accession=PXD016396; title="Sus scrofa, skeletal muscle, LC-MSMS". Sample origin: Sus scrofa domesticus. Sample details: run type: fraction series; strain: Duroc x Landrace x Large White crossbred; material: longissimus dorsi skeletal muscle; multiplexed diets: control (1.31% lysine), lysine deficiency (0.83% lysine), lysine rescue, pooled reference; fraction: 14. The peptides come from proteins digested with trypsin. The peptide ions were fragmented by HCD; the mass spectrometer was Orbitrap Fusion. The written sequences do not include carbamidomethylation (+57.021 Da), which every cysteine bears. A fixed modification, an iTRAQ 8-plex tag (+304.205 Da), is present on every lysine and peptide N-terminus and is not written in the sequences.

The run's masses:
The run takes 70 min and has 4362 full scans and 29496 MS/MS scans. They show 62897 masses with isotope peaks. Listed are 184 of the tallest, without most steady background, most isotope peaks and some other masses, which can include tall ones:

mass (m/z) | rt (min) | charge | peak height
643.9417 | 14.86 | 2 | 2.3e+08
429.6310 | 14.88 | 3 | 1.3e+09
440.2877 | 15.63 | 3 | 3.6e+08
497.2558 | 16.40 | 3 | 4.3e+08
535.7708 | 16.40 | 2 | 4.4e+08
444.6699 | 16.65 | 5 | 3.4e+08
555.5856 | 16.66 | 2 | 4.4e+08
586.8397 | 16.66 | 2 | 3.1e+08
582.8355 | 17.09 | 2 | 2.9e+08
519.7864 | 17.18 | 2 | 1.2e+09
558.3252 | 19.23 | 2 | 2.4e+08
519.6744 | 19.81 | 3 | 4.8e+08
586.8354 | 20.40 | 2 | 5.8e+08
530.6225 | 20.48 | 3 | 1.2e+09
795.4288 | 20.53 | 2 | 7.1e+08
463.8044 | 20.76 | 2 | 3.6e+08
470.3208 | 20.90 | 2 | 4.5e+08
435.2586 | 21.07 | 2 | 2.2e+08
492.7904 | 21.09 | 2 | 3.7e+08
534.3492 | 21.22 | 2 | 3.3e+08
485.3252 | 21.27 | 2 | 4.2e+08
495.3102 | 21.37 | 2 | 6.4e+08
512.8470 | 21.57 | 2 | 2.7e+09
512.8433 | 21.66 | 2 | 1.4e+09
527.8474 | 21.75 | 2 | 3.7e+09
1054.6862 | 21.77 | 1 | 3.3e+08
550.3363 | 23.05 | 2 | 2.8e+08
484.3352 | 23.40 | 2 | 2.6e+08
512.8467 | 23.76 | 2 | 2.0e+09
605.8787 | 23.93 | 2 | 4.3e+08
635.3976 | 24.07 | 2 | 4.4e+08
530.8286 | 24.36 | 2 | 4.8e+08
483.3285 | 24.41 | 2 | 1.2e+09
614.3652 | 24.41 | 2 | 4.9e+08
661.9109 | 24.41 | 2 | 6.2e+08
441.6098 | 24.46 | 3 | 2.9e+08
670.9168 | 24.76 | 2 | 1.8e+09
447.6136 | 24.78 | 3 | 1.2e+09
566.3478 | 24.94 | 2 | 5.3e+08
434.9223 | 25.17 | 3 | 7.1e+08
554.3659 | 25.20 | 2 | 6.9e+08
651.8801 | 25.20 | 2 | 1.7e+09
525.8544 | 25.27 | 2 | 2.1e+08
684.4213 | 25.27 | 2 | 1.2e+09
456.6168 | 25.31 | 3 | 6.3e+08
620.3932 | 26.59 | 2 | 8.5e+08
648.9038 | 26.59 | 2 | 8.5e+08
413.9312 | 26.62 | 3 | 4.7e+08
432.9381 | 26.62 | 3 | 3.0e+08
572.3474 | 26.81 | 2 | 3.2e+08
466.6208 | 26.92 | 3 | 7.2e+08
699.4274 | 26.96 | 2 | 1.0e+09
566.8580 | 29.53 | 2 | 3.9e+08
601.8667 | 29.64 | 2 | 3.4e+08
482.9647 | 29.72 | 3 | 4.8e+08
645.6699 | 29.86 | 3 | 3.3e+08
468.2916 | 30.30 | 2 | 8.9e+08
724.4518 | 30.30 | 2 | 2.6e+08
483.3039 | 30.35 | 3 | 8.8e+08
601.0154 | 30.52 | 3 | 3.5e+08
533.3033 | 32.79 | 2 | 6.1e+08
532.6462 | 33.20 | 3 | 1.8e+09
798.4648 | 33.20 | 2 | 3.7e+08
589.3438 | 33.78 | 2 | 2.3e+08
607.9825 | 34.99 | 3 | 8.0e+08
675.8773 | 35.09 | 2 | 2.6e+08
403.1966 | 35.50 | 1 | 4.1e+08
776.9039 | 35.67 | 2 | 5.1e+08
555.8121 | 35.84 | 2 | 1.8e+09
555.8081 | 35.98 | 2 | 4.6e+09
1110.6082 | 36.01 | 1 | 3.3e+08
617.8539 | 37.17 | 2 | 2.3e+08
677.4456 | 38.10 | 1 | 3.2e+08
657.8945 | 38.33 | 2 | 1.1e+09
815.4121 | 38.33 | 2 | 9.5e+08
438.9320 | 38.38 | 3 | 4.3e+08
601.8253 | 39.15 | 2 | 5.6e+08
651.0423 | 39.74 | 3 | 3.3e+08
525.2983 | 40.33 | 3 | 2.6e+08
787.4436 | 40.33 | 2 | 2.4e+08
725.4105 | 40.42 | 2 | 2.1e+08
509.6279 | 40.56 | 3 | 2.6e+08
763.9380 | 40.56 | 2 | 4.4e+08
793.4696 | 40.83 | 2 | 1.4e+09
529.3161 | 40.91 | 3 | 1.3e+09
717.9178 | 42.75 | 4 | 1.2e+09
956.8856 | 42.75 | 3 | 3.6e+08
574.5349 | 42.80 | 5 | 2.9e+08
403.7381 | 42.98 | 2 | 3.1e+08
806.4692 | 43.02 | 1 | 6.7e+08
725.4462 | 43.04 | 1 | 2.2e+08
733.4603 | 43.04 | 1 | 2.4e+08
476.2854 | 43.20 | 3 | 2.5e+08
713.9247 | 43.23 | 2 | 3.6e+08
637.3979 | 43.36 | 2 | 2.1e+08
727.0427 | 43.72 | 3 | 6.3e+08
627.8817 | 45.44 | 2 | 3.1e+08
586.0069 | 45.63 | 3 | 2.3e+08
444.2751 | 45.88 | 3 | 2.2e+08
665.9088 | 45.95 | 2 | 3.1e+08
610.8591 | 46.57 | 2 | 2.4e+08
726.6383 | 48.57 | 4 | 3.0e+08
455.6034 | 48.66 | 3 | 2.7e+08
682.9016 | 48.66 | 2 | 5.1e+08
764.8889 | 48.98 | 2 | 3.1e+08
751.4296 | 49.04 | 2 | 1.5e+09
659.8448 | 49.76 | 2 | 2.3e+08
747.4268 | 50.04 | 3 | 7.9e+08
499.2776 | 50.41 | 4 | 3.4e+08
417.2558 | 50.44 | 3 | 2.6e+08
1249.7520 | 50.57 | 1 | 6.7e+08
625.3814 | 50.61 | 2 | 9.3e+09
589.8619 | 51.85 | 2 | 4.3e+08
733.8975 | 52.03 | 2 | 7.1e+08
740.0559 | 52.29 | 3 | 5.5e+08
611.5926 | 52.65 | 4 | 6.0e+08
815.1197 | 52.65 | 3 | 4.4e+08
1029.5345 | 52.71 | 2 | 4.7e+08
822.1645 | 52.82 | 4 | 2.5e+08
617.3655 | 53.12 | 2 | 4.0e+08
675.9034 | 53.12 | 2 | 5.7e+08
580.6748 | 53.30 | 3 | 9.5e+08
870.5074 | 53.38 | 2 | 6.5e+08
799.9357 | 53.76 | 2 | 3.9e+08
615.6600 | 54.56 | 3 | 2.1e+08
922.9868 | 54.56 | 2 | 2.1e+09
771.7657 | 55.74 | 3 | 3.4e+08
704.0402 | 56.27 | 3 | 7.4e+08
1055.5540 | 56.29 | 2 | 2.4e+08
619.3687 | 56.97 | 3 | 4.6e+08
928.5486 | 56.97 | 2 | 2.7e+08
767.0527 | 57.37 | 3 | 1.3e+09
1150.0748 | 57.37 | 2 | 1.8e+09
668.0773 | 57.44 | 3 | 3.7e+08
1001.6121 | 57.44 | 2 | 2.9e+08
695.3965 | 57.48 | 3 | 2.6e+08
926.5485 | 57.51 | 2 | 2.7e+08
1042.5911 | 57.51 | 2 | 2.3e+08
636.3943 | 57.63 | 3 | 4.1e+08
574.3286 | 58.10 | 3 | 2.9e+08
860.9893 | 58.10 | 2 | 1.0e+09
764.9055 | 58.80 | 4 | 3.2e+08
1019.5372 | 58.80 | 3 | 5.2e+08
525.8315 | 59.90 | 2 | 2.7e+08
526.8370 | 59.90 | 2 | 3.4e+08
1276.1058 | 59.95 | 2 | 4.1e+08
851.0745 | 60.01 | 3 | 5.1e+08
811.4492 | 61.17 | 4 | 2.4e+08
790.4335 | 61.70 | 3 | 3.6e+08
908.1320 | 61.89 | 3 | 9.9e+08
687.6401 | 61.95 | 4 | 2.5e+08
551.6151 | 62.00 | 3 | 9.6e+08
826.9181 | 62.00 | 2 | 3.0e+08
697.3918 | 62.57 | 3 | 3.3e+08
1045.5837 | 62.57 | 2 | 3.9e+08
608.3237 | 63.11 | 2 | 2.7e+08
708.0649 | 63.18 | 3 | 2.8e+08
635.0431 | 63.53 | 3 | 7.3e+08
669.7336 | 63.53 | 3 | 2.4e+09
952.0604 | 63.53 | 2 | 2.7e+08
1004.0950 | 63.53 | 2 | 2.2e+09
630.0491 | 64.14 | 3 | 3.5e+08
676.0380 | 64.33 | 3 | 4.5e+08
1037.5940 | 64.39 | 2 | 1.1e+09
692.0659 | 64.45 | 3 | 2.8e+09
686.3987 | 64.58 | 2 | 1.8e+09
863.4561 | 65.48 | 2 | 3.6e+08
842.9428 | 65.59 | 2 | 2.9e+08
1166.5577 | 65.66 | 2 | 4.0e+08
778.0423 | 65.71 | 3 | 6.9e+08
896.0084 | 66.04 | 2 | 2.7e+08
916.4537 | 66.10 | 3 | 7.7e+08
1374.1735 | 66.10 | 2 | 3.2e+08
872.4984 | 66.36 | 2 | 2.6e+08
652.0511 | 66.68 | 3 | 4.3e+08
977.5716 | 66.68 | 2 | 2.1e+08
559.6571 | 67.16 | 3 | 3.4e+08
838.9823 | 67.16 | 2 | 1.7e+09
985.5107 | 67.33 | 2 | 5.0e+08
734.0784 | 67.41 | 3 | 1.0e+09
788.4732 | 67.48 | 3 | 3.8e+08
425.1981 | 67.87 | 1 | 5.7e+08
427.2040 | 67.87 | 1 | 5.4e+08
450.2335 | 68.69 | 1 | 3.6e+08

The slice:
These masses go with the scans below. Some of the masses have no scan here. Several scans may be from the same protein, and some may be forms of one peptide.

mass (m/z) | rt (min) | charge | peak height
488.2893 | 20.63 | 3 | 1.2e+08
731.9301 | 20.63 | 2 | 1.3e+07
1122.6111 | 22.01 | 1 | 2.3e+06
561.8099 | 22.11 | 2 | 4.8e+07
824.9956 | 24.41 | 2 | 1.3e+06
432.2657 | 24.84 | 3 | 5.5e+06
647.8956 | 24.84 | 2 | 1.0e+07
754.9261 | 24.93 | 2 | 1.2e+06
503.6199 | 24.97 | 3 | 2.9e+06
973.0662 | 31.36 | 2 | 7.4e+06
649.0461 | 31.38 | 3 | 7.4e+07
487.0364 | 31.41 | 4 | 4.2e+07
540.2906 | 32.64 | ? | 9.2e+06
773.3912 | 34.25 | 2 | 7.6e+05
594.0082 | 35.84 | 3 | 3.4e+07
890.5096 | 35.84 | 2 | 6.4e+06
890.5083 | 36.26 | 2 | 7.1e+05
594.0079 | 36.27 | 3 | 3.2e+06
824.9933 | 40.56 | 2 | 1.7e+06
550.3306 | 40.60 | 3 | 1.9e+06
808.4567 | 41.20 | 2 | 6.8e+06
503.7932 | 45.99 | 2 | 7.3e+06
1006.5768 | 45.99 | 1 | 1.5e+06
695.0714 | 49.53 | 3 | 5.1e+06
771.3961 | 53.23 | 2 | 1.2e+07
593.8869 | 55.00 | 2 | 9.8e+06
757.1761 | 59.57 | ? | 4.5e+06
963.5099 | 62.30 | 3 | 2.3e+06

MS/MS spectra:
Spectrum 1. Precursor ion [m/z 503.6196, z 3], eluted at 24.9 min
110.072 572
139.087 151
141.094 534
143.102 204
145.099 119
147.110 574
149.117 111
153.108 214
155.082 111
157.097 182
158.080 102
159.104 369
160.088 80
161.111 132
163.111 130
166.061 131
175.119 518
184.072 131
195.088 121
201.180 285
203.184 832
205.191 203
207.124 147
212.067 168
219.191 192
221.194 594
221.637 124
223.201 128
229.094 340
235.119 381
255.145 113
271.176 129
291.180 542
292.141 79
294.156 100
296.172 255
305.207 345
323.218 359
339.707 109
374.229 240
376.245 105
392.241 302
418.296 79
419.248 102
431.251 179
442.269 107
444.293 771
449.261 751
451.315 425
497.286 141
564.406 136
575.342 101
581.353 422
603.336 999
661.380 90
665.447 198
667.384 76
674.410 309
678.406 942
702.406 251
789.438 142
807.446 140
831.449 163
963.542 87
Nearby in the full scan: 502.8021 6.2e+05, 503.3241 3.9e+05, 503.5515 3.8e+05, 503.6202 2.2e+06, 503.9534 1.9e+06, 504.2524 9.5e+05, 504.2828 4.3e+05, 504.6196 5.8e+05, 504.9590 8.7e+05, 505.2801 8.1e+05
Peaks accounted for:
175.119: y1 +R
444.293: y4 +GVL
581.353: y5 +H
291.180: y5^2
678.406: y6 +P
339.707: y6^2
807.446: y7 +E
963.542: y9 +GV
392.241: b1 +S
449.261: b2 +G
603.336: b4 +PG
702.406: b5 +V
831.449: b6 +E
271.176: y2-NH3
661.380: y6-NH3
789.438: y7-H2O
431.251: b2-H2O
575.342: a4
674.410: a5
155.082: int(GP)
157.097: int(GV)
195.088: int(HG)
207.124: int(PH-CO)
235.119: int(PH)
292.141: int(PHG)
294.156: int(HGV)
110.072: H immonium
First choice: SGPGVEPHGVLR
Certainty: near certain, 99%
From: Filamin C (FLNC, A0A8D0QL10)

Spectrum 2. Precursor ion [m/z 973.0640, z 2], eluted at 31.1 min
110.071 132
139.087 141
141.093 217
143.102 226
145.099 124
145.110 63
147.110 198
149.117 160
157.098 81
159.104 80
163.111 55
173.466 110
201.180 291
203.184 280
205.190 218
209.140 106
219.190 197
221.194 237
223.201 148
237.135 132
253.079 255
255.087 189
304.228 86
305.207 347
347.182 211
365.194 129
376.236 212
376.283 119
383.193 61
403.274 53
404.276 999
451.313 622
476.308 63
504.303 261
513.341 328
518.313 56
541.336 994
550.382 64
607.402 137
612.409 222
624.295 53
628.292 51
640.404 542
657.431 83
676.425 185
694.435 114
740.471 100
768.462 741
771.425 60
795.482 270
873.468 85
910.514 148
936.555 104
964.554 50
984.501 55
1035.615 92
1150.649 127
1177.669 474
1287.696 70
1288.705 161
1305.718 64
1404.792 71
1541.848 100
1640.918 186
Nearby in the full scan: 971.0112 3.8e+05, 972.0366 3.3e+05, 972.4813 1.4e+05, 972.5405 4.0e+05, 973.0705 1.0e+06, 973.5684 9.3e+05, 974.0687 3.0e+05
Peaks accounted for:
451.313: y1 +K
550.382: y2 +V
607.402: y3 +G
694.435: y4 +S
795.482: y5 +T
910.514: y6 +D
1177.669: y9 +PAV
1305.718: y10 +Q
1404.792: y11 +V
1541.848: y12 +H
771.425: y12^2
404.276: b1 +V
541.336: b2 +H
640.404: b3 +V
768.462: b4 +Q
936.555: b6 +PA
1035.615: b7 +V
518.313: b7^2
1150.649: b8 +D
676.425: y4-H2O
1287.696: y10-H2O
1288.705: y10-NH3
376.283: a1
513.341: a2
612.409: a3
740.471: a4
964.554: parent-NH3^2
157.098: int(GV)
209.140: int(HV-CO)
237.135: int(HV)
383.193: int(PAVD)
110.071: H immonium
First choice: VHVQPAVDTSGVK
Certainty: near certain, 99%
From: Filamin C (FLNC, A0A8D0QL10)

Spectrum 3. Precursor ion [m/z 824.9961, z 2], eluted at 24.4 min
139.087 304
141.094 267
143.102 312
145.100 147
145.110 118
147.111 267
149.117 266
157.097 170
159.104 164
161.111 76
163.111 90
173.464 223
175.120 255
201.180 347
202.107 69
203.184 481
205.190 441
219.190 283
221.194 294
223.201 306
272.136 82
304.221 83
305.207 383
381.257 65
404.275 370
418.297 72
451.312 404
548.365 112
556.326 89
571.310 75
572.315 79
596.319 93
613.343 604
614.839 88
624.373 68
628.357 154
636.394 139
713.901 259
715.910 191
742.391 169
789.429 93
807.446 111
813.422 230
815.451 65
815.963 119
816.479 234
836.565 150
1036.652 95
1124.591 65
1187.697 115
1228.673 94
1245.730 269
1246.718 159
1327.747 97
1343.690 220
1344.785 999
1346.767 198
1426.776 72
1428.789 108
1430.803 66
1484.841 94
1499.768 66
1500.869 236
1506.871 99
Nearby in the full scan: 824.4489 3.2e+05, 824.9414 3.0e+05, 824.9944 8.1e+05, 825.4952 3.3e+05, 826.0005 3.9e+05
Peaks accounted for:
175.120: y1 +R
556.326: y5
613.343: y6 +G
742.391: y7 +E
813.422: y8 +A
1245.730: y9 +K
404.275: b1 +V
836.565: b2 +K
1036.652: b4 +AE
624.373: b7^2 +GPG
272.136: y2-NH3
596.319: y6-NH3
1228.673: y9-NH3
614.839: y9-NH3^2
816.479: parent-NH3^2
First choice: VKAEGPGLNR
Certainty: near certain, 99%
From: Filamin C (FLNC, A0A8D0QL10)

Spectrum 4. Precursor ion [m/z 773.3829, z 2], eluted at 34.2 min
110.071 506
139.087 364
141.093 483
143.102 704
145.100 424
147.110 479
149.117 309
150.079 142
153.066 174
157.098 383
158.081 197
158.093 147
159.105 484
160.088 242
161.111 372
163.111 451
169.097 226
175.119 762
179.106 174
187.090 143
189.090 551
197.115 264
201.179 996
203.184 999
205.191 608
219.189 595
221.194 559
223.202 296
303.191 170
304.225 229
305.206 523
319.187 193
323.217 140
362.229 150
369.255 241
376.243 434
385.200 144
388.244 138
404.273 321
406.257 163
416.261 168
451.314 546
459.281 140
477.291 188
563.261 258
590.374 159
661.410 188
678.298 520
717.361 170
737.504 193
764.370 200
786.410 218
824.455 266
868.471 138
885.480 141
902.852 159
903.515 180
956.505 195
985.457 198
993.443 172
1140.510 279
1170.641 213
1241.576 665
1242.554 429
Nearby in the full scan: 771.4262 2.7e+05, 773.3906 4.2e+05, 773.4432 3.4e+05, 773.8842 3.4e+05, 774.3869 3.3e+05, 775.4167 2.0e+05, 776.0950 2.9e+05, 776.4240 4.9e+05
Peaks accounted for:
175.119: y1 +R
678.298: y6
993.443: y9 +TVD
1140.510: y10 +F
406.257: b1 +T
868.471: b5
158.093: y1-NH3
First choice: TFTVDCSQAGR
Certainty: likely, 70%
From: Filamin C (FLNC, A0A8D0QL10), if the peptide is right

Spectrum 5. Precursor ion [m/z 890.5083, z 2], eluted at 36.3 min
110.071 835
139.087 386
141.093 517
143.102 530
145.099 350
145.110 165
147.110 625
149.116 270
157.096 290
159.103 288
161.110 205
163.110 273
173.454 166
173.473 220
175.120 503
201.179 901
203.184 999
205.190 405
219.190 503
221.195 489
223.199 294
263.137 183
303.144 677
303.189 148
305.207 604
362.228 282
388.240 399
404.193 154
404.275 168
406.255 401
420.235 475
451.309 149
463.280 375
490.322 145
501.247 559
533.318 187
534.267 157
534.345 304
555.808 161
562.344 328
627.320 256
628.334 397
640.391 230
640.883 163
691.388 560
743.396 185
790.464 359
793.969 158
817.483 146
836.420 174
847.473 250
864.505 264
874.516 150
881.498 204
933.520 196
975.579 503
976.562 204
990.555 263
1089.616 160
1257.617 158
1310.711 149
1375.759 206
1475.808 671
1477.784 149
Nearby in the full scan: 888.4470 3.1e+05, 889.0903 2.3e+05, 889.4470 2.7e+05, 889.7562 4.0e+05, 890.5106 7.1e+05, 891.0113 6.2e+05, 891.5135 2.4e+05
Peaks accounted for:
303.144: y2 +HF
404.193: y3 +T
501.247: y4 +P
990.555: y6 +GK
1089.616: y7 +V
406.255: b1 +T
463.280: b2 +G
562.344: b3 +V
691.388: b4 +E
790.464: b5 +V
847.473: b6 +G
640.391: b7^2 +K
534.345: a3
881.498: parent-H2O^2
110.071: H immonium
First choice: TGVEVGKPTHF
Certainty: near certain, 99%
From: Filamin C (FLNC, A0A8D0QL10)

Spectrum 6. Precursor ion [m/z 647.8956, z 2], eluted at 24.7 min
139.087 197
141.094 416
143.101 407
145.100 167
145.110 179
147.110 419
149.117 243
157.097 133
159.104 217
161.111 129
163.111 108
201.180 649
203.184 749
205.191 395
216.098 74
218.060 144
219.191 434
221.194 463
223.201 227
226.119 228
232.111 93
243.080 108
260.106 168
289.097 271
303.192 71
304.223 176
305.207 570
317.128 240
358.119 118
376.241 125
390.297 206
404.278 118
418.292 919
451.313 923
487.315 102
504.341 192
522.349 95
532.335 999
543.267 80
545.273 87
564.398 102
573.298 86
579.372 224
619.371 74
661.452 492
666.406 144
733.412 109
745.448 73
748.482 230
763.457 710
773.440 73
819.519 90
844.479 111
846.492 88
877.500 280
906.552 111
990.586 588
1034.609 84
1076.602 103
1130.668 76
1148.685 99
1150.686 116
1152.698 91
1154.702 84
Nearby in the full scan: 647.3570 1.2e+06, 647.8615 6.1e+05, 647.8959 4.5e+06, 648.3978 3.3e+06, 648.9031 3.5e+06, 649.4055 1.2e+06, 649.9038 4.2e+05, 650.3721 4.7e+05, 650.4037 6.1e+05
Peaks accounted for:
451.313: y1 +K
522.349: y2 +A
579.372: y3 +G
666.406: y4 +S
763.457: y5 +P
877.500: y6 +N
418.292: b1 +L
532.335: b2 +N
773.440: b5 +PSG
844.479: b6 +A
745.448: y5-H2O
390.297: a1
504.341: a2
216.098: int(SGA)
First choice: LNPSGAK
Certainty: near certain, 99%
From: Filamin C (FLNC, A0A8D0QL10)

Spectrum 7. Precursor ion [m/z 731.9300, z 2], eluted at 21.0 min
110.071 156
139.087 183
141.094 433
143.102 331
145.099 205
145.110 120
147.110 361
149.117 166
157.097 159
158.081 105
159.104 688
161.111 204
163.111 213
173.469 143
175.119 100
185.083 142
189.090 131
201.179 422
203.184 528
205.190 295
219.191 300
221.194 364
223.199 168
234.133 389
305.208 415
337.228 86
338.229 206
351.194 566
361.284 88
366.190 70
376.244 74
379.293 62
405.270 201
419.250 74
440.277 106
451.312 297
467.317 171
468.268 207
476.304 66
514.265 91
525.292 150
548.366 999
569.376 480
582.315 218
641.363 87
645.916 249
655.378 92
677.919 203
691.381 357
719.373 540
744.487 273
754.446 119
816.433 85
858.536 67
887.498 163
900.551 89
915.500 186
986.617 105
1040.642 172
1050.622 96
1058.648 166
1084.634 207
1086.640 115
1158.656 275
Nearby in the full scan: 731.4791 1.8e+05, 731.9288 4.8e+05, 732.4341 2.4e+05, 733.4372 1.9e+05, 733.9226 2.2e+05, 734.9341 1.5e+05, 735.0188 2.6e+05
Peaks accounted for:
451.312: y1 +K
548.366: y2 +P
744.487: y4 +PV
468.268: b1 +Y
525.292: b2 +G
582.315: b3 +G
719.373: b4 +H
816.433: b5 +P
915.500: b6 +V
351.194: b4-H2O^2
440.277: a1
691.381: a4
887.498: a6
110.071: H immonium
305.208: whole tag
First choice: YGGHPVPK
Certainty: near certain, 99%
From: Filamin C (FLNC, A0A8D0QL10)

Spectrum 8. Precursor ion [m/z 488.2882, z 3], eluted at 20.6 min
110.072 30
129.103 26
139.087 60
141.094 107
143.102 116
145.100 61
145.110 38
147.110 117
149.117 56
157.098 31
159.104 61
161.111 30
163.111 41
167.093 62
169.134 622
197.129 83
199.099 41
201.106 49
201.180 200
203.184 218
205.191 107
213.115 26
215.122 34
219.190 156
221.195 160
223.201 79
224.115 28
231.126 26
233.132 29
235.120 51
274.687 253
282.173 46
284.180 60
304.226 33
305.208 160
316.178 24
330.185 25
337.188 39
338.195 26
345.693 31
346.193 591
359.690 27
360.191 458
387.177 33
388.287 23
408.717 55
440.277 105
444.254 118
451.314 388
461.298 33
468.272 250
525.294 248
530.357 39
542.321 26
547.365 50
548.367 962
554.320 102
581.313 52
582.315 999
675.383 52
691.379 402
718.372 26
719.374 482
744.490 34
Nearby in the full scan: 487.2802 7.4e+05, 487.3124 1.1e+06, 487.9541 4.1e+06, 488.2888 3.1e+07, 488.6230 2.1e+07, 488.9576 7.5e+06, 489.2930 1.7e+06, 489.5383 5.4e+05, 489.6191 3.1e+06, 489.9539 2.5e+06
Same neutral mass as scan 7, in a different charge state and at about the same time. Recurring here: scan 7's b1, b2, b3, b4, y1, y2 and y4.
Peaks accounted for:
451.314: y1 +K
548.367: y2 +P
274.687: y2^2
744.490: y4 +PV
468.272: b1 +Y
525.294: b2 +G
582.315: b3 +G
719.374: b4 +H
360.191: b4^2
408.717: b5^2 +P
530.357: y2-H2O
440.277: a1
554.320: a3
691.379: a4
169.134: int(PV-CO)
197.129: int(PV)
110.072: H immonium
First choice: YGGHPVPK
Certainty: near certain, 99%
From: Filamin C (FLNC, A0A8D0QL10)

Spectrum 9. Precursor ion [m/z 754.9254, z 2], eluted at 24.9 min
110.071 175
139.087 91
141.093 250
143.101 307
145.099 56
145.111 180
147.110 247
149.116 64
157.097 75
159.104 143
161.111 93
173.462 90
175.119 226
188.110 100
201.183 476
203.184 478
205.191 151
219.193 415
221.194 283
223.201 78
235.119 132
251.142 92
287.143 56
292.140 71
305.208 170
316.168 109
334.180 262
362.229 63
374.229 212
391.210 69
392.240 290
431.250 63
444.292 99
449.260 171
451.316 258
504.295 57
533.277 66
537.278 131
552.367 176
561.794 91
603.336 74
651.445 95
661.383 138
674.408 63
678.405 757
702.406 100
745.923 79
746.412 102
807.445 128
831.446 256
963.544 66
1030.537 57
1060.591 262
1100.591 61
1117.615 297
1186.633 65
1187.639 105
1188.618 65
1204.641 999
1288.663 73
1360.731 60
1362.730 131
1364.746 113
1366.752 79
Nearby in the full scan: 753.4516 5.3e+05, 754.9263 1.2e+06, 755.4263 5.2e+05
Same neutral mass as scan 1, in a different charge state and at about the same time. Shared peaks include scan 1's b4, b5, b6, y1, y4, y6, y7 and y9.
Peaks accounted for:
175.119: y1 +R
444.292: y4 +GVL
678.405: y6 +PH
807.445: y7 +E
963.544: y9 +GV
1060.591: y10 +P
1117.615: y11 +G
392.240: b1 +S
449.260: b2 +G
603.336: b4 +PG
702.406: b5 +V
831.446: b6 +E
533.277: b8^2 +PH
561.794: b9^2 +G
661.383: y6-NH3
1100.591: y11-NH3
431.250: b2-H2O
674.408: a5
745.923: parent-H2O^2
746.412: parent-NH3^2
292.140: int(PHG)
391.210: int(PHGV)
504.295: int(PHGVL)
110.071: H immonium
First choice: SGPGVEPHGVLR
Certainty: near certain, 99%
From: Filamin C (FLNC, A0A8D0QL10)

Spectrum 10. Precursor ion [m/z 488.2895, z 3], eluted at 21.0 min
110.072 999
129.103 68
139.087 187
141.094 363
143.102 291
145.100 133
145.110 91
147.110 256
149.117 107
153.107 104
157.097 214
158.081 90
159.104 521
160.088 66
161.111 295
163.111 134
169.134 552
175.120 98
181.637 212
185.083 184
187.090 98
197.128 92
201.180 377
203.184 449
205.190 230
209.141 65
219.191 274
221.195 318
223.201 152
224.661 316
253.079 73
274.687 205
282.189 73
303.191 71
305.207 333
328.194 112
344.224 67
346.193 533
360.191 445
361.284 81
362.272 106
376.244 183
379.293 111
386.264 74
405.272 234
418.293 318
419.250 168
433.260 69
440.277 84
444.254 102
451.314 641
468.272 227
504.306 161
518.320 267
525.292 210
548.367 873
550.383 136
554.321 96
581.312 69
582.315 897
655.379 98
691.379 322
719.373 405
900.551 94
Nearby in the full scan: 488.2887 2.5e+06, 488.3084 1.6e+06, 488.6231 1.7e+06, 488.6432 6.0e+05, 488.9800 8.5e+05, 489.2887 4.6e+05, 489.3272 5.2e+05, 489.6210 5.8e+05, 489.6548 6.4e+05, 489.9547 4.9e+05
Same neutral mass as scan 7, at another charge and at about the same time. Recurring here: scan 7's b1, b2, b3, b4, y1 and y2.
Peaks accounted for:
451.314: y1 +K
548.367: y2 +P
274.687: y2^2
468.272: b1 +Y
525.292: b2 +G
582.315: b3 +G
719.373: b4 +H
360.191: b4^2
440.277: a1
554.321: a3
691.379: a4
110.072: H immonium
First choice: YGGHPVPK
Certainty: near certain, 98%
From: Filamin C (FLNC, A0A8D0QL10)

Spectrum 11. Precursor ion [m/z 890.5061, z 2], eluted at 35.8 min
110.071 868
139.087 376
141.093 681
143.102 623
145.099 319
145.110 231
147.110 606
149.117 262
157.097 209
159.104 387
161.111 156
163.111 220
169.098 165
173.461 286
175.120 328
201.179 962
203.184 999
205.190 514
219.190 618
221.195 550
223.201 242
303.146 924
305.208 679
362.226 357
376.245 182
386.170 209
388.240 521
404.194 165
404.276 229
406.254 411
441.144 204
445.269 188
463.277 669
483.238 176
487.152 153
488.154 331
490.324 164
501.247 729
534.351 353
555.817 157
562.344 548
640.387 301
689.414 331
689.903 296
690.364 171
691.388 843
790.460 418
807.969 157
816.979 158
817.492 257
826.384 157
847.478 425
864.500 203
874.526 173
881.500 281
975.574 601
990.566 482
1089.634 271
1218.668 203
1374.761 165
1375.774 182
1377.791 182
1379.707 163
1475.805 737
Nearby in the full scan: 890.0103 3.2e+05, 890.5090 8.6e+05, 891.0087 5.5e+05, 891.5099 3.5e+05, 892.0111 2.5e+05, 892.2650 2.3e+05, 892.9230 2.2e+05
The same precursor as scan 5. Recurring here: scan 5's b5, b6, b7^2, y2, y3, y4, y6 and y7.
Peaks accounted for:
303.146: y2 +HF
404.194: y3 +T
501.247: y4 +P
990.566: y6 +GK
1089.634: y7 +V
1218.668: y8 +E
1374.761: y10 +GV
406.254: b1 +T
463.277: b2 +G
562.344: b3 +V
691.388: b4 +E
790.460: b5 +V
847.478: b6 +G
640.387: b7^2 +K
807.969: b10^2 +PTH
483.238: y4-H2O
445.269: b2-H2O
534.351: a3
881.500: parent-H2O^2
110.071: H immonium
1375.774: y10 isotope
First choice: TGVEVGKPTHF
Certainty: near certain, 99%
From: Filamin C (FLNC, A0A8D0QL10)

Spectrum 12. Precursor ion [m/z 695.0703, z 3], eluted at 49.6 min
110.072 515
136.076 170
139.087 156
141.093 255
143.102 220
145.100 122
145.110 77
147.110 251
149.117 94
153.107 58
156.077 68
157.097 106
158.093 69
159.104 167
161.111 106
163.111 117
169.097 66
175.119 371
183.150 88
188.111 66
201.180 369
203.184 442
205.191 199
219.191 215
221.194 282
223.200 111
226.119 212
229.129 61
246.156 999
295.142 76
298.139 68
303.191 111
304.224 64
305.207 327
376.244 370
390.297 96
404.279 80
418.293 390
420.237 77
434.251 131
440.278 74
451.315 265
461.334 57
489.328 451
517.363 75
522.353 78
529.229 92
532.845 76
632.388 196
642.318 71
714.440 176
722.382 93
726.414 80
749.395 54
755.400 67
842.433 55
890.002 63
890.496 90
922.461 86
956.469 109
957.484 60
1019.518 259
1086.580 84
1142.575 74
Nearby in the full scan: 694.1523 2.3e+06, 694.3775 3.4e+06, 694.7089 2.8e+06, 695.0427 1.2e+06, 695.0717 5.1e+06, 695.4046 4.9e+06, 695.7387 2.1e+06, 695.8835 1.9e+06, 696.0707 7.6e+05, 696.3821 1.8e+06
Peaks accounted for:
175.119: y1 +R
246.156: y2 +A
722.382: y6
922.461: y8 +AE
1019.518: y9 +P
726.414: y10^2 +K
418.293: b1 +I
517.363: b2 +V
632.388: b3 +D
532.845: b4^2 +K
158.093: y1-NH3
229.129: y2-NH3
390.297: a1
298.139: int(PAE)
First choice: IVDKPAEFTIDAR
Certainty: near certain, 99%
From: Filamin C (FLNC, A0A8D0QL10)

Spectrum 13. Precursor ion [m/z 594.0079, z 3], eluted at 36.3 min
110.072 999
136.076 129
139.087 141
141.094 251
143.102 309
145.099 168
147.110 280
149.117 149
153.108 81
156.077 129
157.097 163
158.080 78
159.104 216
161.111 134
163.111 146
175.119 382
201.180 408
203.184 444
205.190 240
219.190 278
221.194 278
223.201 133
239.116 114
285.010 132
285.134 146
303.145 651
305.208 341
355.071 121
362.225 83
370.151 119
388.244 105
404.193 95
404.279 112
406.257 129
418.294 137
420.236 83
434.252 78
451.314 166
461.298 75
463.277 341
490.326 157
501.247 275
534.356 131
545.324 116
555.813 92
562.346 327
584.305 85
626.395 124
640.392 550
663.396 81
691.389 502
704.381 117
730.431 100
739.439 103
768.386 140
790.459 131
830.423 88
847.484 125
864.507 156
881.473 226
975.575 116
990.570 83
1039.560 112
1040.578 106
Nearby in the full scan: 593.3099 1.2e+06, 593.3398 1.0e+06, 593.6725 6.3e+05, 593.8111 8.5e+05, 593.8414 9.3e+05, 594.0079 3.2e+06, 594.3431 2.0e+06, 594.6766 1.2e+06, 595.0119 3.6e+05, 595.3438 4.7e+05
Same neutral mass as scan 5, in a different charge state and at about the same time. The peaks in common include that scan's b4, b5, b6, b7^2, y2, y3, y4 and y6.
Peaks accounted for:
303.145: y2 +HF
404.193: y3 +T
501.247: y4 +P
990.570: y6 +GK
545.324: y7^2 +V
406.257: b1 +T
463.277: b2 +G
562.346: b3 +V
691.389: b4 +E
790.459: b5 +V
847.484: b6 +G
640.392: b7^2 +K
739.439: b9^2 +PT
285.134: y2-H2O
730.431: b9-H2O^2
534.356: a3
663.396: a4
110.072: H immonium
First choice: TGVEVGKPTHF
Certainty: near certain, 99%
From: Filamin C (FLNC, A0A8D0QL10)

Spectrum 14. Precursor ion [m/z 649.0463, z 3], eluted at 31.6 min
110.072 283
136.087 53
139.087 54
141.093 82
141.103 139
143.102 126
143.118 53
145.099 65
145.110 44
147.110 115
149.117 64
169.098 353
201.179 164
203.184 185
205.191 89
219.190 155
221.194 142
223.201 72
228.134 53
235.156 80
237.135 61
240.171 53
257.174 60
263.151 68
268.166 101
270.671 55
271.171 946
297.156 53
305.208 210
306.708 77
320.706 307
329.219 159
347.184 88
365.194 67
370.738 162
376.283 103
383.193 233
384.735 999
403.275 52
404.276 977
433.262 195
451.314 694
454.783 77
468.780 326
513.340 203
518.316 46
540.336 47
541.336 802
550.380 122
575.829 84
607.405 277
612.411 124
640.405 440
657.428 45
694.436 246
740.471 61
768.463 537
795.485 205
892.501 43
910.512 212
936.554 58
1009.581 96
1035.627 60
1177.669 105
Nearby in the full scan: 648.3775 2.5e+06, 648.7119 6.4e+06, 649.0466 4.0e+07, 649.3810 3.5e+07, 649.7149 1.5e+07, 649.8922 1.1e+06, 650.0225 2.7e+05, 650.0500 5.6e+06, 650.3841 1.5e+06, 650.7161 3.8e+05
Same neutral mass as scan 2, at another charge and at about the same time. Recurring here: that scan's b7^2, y1, y2, y3, y4, y5, y6 and y9.
Peaks accounted for:
451.314: y1 +K
550.380: y2 +V
607.405: y3 +G
694.436: y4 +S
795.485: y5 +T
910.512: y6 +D
1009.581: y7 +V
1177.669: y9 +PA
404.276: b1 +V
541.336: b2 +H
271.171: b2^2
640.405: b3 +V
320.706: b3^2
768.463: b4 +Q
384.735: b4^2
433.262: b5^2 +P
936.554: b6 +A
468.780: b6^2
1035.627: b7 +V
518.316: b7^2
575.829: b8^2 +D
892.501: y6-H2O
376.283: a1
513.340: a2
612.411: a3
740.471: a4
141.103: int(PA-CO)
169.098: int(PA)
228.134: int(VQ)
237.135: int(HV)
268.166: int(PAV)
297.156: int(QPA)
365.194: int(HVQ)
383.193: int(PAVD)
110.072: H immonium
First choice: VHVQPAVDTSGVK
Certainty: near certain, 99%
From: Filamin C (FLNC, A0A8D0QL10)

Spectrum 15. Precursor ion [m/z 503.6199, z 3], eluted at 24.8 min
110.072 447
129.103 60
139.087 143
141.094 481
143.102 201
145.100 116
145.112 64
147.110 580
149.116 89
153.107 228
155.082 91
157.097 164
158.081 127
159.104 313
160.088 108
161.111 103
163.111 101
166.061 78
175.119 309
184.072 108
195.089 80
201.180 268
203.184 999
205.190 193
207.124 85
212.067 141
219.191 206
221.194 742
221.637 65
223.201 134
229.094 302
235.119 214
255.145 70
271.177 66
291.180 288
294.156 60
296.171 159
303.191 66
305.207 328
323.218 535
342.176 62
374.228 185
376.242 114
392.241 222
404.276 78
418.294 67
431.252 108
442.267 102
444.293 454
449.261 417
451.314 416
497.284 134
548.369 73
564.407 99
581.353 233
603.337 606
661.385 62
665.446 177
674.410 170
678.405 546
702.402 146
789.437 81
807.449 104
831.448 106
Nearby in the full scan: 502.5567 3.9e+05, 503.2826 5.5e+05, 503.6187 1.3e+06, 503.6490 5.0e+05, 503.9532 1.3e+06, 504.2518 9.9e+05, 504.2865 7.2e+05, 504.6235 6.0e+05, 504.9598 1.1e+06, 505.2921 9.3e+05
Same precursor as scan 1 and at about the same time. Shared peaks include scan 1's b5, b6, y1, y4, y5, y5^2, y6 and y7.
Peaks accounted for:
175.119: y1 +R
444.293: y4 +GVL
581.353: y5 +H
291.180: y5^2
678.405: y6 +P
807.449: y7 +E
392.241: b1 +S
449.261: b2 +G
603.337: b4 +PG
702.402: b5 +V
831.448: b6 +E
271.177: y2-NH3
661.385: y6-NH3
789.437: y7-H2O
431.252: b2-H2O
674.410: a5
294.156: int(HGV)
110.072: H immonium
First choice: SGPGVEPHGVLR
Certainty: near certain, 99%
From: Filamin C (FLNC, A0A8D0QL10)

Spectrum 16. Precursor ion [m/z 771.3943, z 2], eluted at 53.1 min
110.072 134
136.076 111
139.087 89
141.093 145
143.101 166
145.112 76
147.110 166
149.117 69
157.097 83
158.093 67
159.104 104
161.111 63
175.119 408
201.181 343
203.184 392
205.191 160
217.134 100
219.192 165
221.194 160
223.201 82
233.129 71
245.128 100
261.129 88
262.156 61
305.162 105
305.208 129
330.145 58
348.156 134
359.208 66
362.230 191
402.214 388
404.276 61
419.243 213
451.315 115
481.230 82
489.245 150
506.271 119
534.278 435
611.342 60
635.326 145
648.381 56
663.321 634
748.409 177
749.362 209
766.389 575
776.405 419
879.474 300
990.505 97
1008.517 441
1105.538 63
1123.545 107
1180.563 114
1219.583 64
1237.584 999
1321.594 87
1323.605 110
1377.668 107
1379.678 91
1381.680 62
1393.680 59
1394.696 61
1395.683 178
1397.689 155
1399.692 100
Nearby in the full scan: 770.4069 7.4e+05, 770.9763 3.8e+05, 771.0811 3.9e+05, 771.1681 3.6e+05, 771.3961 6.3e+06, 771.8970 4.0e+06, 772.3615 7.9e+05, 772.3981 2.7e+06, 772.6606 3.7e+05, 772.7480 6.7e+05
Peaks accounted for:
175.119: y1 +R
419.243: y3 +PF
506.271: y4 +S
766.389: y6 +PY
879.474: y7 +I
1008.517: y8 +E
1180.563: y10 +GD
362.230: b1 +G
534.278: b3 +GD
663.321: b4 +E
776.405: b5 +I
1123.545: b8 +PYS
158.093: y1-NH3
305.162: y2-NH3
402.214: y3-NH3
489.245: y4-NH3
749.362: y6-NH3
990.505: y8-H2O
1105.538: b8-H2O
635.326: a4
748.409: a5
217.134: int(PF-CO)
245.128: int(PF)
330.145: int(PYS-H2O)
348.156: int(PYS)
136.076: Y immonium
First choice: GGDEIPYSPFR
Certainty: near certain, 99%
From: Filamin C (FLNC, A0A8D0QL10)

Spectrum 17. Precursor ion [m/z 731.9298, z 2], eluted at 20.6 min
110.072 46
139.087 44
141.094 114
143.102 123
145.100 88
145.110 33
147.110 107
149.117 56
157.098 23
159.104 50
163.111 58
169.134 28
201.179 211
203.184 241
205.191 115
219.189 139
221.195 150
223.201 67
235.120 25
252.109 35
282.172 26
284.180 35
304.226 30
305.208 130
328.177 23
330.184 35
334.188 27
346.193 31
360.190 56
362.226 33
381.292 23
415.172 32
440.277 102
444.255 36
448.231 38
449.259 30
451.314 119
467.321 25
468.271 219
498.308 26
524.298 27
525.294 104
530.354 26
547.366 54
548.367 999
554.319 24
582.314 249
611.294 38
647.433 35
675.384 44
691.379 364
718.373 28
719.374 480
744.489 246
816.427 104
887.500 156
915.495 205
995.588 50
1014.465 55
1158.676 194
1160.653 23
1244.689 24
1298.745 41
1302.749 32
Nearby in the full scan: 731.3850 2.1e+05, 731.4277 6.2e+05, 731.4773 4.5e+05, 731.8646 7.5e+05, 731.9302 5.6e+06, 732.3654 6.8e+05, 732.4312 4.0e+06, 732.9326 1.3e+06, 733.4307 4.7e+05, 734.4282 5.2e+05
Same precursor as scan 7 and at about the same time. The peaks in common include scan 7's b2, b3, b4, b5, b6, y1, y2 and y4.
Peaks accounted for:
451.314: y1 +K
548.367: y2 +P
647.433: y3 +V
744.489: y4 +P
995.588: y7 +GGH
468.271: b1 +Y
525.294: b2 +G
582.314: b3 +G
719.374: b4 +H
360.190: b4^2
816.427: b5 +P
915.495: b6 +V
530.354: y2-H2O
440.277: a1
554.319: a3
691.379: a4
887.500: a6
252.109: int(GGH)
110.072: H immonium
First choice: YGGHPVPK
Certainty: near certain, 99%
From: Filamin C (FLNC, A0A8D0QL10)

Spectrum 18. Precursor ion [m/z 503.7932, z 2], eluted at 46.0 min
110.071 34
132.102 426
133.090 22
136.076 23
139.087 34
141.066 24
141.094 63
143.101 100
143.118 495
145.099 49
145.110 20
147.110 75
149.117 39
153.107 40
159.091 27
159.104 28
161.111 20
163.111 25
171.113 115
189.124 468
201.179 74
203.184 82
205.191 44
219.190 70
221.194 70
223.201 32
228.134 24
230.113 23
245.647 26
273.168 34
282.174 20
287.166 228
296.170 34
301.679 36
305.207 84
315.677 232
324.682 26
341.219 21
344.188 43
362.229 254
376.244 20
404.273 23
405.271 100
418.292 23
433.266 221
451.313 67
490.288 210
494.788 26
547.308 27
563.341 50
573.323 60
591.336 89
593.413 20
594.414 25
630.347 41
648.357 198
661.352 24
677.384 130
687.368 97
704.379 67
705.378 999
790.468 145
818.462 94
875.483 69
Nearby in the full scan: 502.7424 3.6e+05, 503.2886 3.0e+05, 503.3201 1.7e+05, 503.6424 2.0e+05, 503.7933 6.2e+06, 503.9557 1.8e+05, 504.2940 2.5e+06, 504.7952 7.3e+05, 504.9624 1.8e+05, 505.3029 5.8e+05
Peaks accounted for:
132.102: y1 +L
189.124: y2 +G
362.229: b1 +G
433.266: b2 +A
490.288: b3 +G
591.336: b4 +T
648.357: b5 +G
705.378: b6 +G
818.462: b7 +L
875.483: b8 +G
171.113: y2-H2O
573.323: b4-H2O
630.347: b5-H2O
687.368: b6-H2O
405.271: a2
563.341: a4
677.384: a6
790.468: a7
494.788: parent-H2O^2
228.134: int(GGL)
230.113: int(AGT)
First choice: GAGTGGLGL
Certainty: near certain, 99%
From: Filamin C (FLNC, A0A8D0QL10)

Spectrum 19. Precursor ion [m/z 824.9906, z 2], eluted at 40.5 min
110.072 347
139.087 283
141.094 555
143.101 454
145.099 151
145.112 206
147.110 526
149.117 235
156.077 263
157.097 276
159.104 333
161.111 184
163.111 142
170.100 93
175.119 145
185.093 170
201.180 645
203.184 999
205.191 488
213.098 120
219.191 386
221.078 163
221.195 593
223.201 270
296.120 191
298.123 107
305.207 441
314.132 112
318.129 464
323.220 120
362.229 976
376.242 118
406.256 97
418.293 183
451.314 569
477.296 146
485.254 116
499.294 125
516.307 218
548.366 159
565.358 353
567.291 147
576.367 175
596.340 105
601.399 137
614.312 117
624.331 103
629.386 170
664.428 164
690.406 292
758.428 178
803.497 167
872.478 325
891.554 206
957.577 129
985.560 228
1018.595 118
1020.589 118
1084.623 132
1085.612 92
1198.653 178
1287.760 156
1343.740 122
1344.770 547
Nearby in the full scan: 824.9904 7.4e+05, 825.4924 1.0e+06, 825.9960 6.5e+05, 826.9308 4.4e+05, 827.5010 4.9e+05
Peaks accounted for:
451.314: y1 +K
565.358: y2 +N
664.428: y3 +V
891.554: y6 +GGL
1020.589: y7 +E
1287.760: y10 +PGL
362.229: b1 +G
516.307: b3 +PG
629.386: b4 +L
758.428: b5 +E
872.478: b7 +GG
985.560: b8 +L
1084.623: b9 +V
1198.653: b10 +N
First choice: GPGLEGGLVNK
Certainty: near certain, 99%
From: Filamin C (FLNC, A0A8D0QL10)

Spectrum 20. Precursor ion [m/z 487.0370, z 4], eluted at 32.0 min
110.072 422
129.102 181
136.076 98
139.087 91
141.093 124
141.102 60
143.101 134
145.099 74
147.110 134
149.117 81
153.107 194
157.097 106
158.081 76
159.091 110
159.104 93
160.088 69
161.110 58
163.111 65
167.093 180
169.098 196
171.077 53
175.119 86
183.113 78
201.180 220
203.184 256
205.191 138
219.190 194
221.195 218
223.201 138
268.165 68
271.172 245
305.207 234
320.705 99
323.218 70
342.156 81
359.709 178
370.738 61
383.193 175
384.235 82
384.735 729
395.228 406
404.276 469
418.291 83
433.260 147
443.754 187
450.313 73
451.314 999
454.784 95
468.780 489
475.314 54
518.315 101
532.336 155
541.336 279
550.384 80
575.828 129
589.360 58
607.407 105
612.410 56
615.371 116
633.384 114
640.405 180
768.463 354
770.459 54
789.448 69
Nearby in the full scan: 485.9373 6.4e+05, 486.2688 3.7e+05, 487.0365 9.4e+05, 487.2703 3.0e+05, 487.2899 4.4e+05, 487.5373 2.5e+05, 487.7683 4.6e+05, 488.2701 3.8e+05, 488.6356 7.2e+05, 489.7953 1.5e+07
The same neutral mass as scan 14, in a different charge state and at about the same time. Shared peaks include that scan's b4^2, b5^2, b6^2, b7^2, b8^2, y1, y2 and y3.
Peaks accounted for:
451.314: y1 +K
550.384: y2 +V
607.407: y3 +G
404.276: b1 +V
541.336: b2 +H
271.172: b2^2
640.405: b3 +V
320.705: b3^2
768.463: b4 +Q
384.735: b4^2
433.260: b5^2 +P
468.780: b6^2 +A
518.315: b7^2 +V
575.828: b8^2 +D
612.410: a3
129.102: int(GV-CO)
141.102: int(PA-CO)
157.097: int(GV)
169.098: int(PA)
268.165: int(PAV)
383.193: int(PAVD)
110.072: H immonium
First choice: VHVQPAVDTSGVK
Certainty: near certain, 99%
From: Filamin C (FLNC, A0A8D0QL10)

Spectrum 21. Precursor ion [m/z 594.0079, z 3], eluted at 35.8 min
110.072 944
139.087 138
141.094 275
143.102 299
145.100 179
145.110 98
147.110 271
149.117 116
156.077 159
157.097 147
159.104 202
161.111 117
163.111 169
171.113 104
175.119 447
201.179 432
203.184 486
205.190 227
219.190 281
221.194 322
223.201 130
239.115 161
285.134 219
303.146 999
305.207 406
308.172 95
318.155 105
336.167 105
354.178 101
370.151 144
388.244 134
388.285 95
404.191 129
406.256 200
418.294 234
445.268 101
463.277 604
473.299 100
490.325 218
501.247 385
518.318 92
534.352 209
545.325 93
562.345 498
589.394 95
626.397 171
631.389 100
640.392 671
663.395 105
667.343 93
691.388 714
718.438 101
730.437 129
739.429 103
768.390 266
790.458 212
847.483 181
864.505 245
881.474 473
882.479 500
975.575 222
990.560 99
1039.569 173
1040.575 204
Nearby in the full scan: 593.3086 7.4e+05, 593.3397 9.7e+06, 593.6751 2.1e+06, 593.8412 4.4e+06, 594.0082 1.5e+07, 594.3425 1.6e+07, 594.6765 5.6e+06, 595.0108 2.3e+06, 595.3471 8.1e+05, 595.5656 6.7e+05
The same precursor as scan 13 and at about the same time. Recurring here: scan 13's b6, b7^2, b9^2, y2, y3, y4, y6 and y7^2.
Peaks accounted for:
303.146: y2 +HF
404.191: y3 +T
501.247: y4 +P
990.560: y6 +GK
545.325: y7^2 +V
406.256: b1 +T
463.277: b2 +G
562.345: b3 +V
691.388: b4 +E
790.458: b5 +V
847.483: b6 +G
640.392: b7^2 +K
739.429: b9^2 +PT
285.134: y2-H2O
445.268: b2-H2O
631.389: b7-H2O^2
730.437: b9-H2O^2
534.352: a3
663.395: a4
318.155: int(PTH-H2O)
336.167: int(PTH)
589.394: int(VGK)
718.438: int(EVGK)
110.072: H immonium
First choice: TGVEVGKPTHF
Certainty: near certain, 99%
From: Filamin C (FLNC, A0A8D0QL10)

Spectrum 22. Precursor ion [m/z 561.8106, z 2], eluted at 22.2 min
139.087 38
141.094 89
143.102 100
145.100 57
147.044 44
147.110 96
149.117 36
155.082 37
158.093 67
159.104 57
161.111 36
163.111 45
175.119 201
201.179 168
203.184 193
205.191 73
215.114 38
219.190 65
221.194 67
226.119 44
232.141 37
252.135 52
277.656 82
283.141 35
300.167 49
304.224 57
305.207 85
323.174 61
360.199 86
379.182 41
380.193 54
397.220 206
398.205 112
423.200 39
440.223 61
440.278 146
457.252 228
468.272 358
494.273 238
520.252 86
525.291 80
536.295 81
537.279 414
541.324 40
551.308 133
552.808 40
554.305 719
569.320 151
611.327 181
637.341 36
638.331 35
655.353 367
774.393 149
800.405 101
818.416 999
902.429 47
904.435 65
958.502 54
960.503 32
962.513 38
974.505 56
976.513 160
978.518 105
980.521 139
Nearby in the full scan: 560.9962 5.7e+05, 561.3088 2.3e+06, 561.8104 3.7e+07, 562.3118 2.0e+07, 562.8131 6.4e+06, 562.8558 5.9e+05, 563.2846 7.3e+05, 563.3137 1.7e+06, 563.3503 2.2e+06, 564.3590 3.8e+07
Peaks accounted for:
175.119: y1 +R
232.141: y2 +G
360.199: y4 +GA
457.252: y5 +P
554.305: y6 +P
277.656: y6^2
655.353: y7 +T
468.272: b1 +Y
569.320: b2 +T
158.093: y1-NH3
215.114: y2-NH3
440.223: y5-NH3
537.279: y6-NH3
637.341: y7-H2O
638.331: y7-NH3
551.308: b2-H2O
440.278: a1
541.324: a2
552.808: parent-H2O^2
155.082: int(PG)
226.119: int(PGA)
252.135: int(PPG)
283.141: int(PGAG)
323.174: int(PPGA)
380.193: int(PPGAG)
First choice: YTPPGAGR
Certainty: near certain, 99%
From: Filamin C (FLNC, A0A8D0QL10)

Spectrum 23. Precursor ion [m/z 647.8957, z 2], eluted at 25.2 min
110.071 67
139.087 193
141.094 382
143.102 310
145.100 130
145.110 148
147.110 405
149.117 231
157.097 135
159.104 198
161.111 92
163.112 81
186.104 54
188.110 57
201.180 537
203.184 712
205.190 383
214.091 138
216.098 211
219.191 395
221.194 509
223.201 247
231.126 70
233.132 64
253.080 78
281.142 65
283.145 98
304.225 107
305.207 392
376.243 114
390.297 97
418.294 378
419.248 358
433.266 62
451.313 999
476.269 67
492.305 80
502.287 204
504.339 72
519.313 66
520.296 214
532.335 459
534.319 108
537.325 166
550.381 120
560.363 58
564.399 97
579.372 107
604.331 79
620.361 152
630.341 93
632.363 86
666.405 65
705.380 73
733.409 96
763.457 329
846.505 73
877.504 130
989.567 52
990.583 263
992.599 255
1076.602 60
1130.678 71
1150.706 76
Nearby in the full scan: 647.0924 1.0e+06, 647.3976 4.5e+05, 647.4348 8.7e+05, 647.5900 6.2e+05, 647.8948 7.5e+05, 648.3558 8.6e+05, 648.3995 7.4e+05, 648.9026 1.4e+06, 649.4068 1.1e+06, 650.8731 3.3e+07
The same precursor as scan 6 and at about the same time. Recurring here: that scan's b1, b2, y1, y3, y4, y5 and y6.
Peaks accounted for:
451.313: y1 +K
579.372: y3 +GA
666.405: y4 +S
763.457: y5 +P
877.504: y6 +N
418.294: b1 +L
532.335: b2 +N
390.297: a1
504.339: a2
216.098: int(SGA)
First choice: LNPSGAK
Certainty: near certain, 98%
From: Filamin C (FLNC, A0A8D0QL10)

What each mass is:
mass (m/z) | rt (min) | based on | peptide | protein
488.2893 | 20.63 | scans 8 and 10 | YGGHPVPK | FLNC
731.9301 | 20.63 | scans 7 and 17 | YGGHPVPK | FLNC
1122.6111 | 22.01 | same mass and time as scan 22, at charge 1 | YTPPGAGR | FLNC
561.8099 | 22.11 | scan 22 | YTPPGAGR | FLNC
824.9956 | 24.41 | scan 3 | VKAEGPGLNR | FLNC
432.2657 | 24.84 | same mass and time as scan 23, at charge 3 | LNPSGAK | FLNC
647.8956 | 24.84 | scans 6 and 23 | LNPSGAK | FLNC
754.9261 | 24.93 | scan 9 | SGPGVEPHGVLR | FLNC
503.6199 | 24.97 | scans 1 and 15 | SGPGVEPHGVLR | FLNC
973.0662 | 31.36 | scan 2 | VHVQPAVDTSGVK | FLNC
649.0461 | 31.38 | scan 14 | VHVQPAVDTSGVK | FLNC
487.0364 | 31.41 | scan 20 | VHVQPAVDTSGVK | FLNC
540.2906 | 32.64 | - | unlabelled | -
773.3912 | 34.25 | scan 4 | TFTVDCSQAGR (uncertain) | FLNC, if the peptide is right
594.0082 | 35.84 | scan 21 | TGVEVGKPTHF | FLNC
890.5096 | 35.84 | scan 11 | TGVEVGKPTHF | FLNC
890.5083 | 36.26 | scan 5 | TGVEVGKPTHF | FLNC
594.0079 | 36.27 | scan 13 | TGVEVGKPTHF | FLNC
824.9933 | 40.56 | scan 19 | GPGLEGGLVNK | FLNC
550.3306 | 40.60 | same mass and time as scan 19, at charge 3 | GPGLEGGLVNK | FLNC
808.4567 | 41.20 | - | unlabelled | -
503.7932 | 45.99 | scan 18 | GAGTGGLGL | FLNC
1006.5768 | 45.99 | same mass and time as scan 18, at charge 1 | GAGTGGLGL | FLNC
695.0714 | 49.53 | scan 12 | IVDKPAEFTIDAR | FLNC
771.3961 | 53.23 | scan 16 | GGDEIPYSPFR | FLNC
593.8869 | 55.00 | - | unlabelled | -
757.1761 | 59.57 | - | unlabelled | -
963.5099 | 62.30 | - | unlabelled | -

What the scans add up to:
- Scans 1, 2, 3, 5, 6, 7, 8, 9, 10, 11, 12, 13, 14, 15, 16, 17, 18, 19, 20, 21, 22 and 23: 11 peptides of Filamin C (FLNC, A0A8D0QL10). These scans cover residues 705-717, 855-862, 892-912, 1111-1119, 1252-1259, 1264-1276, 1278-1289, 1315-1321, 1379-1389 and 1639-1649 of its 2741 residues. Scan 4 may belong here too.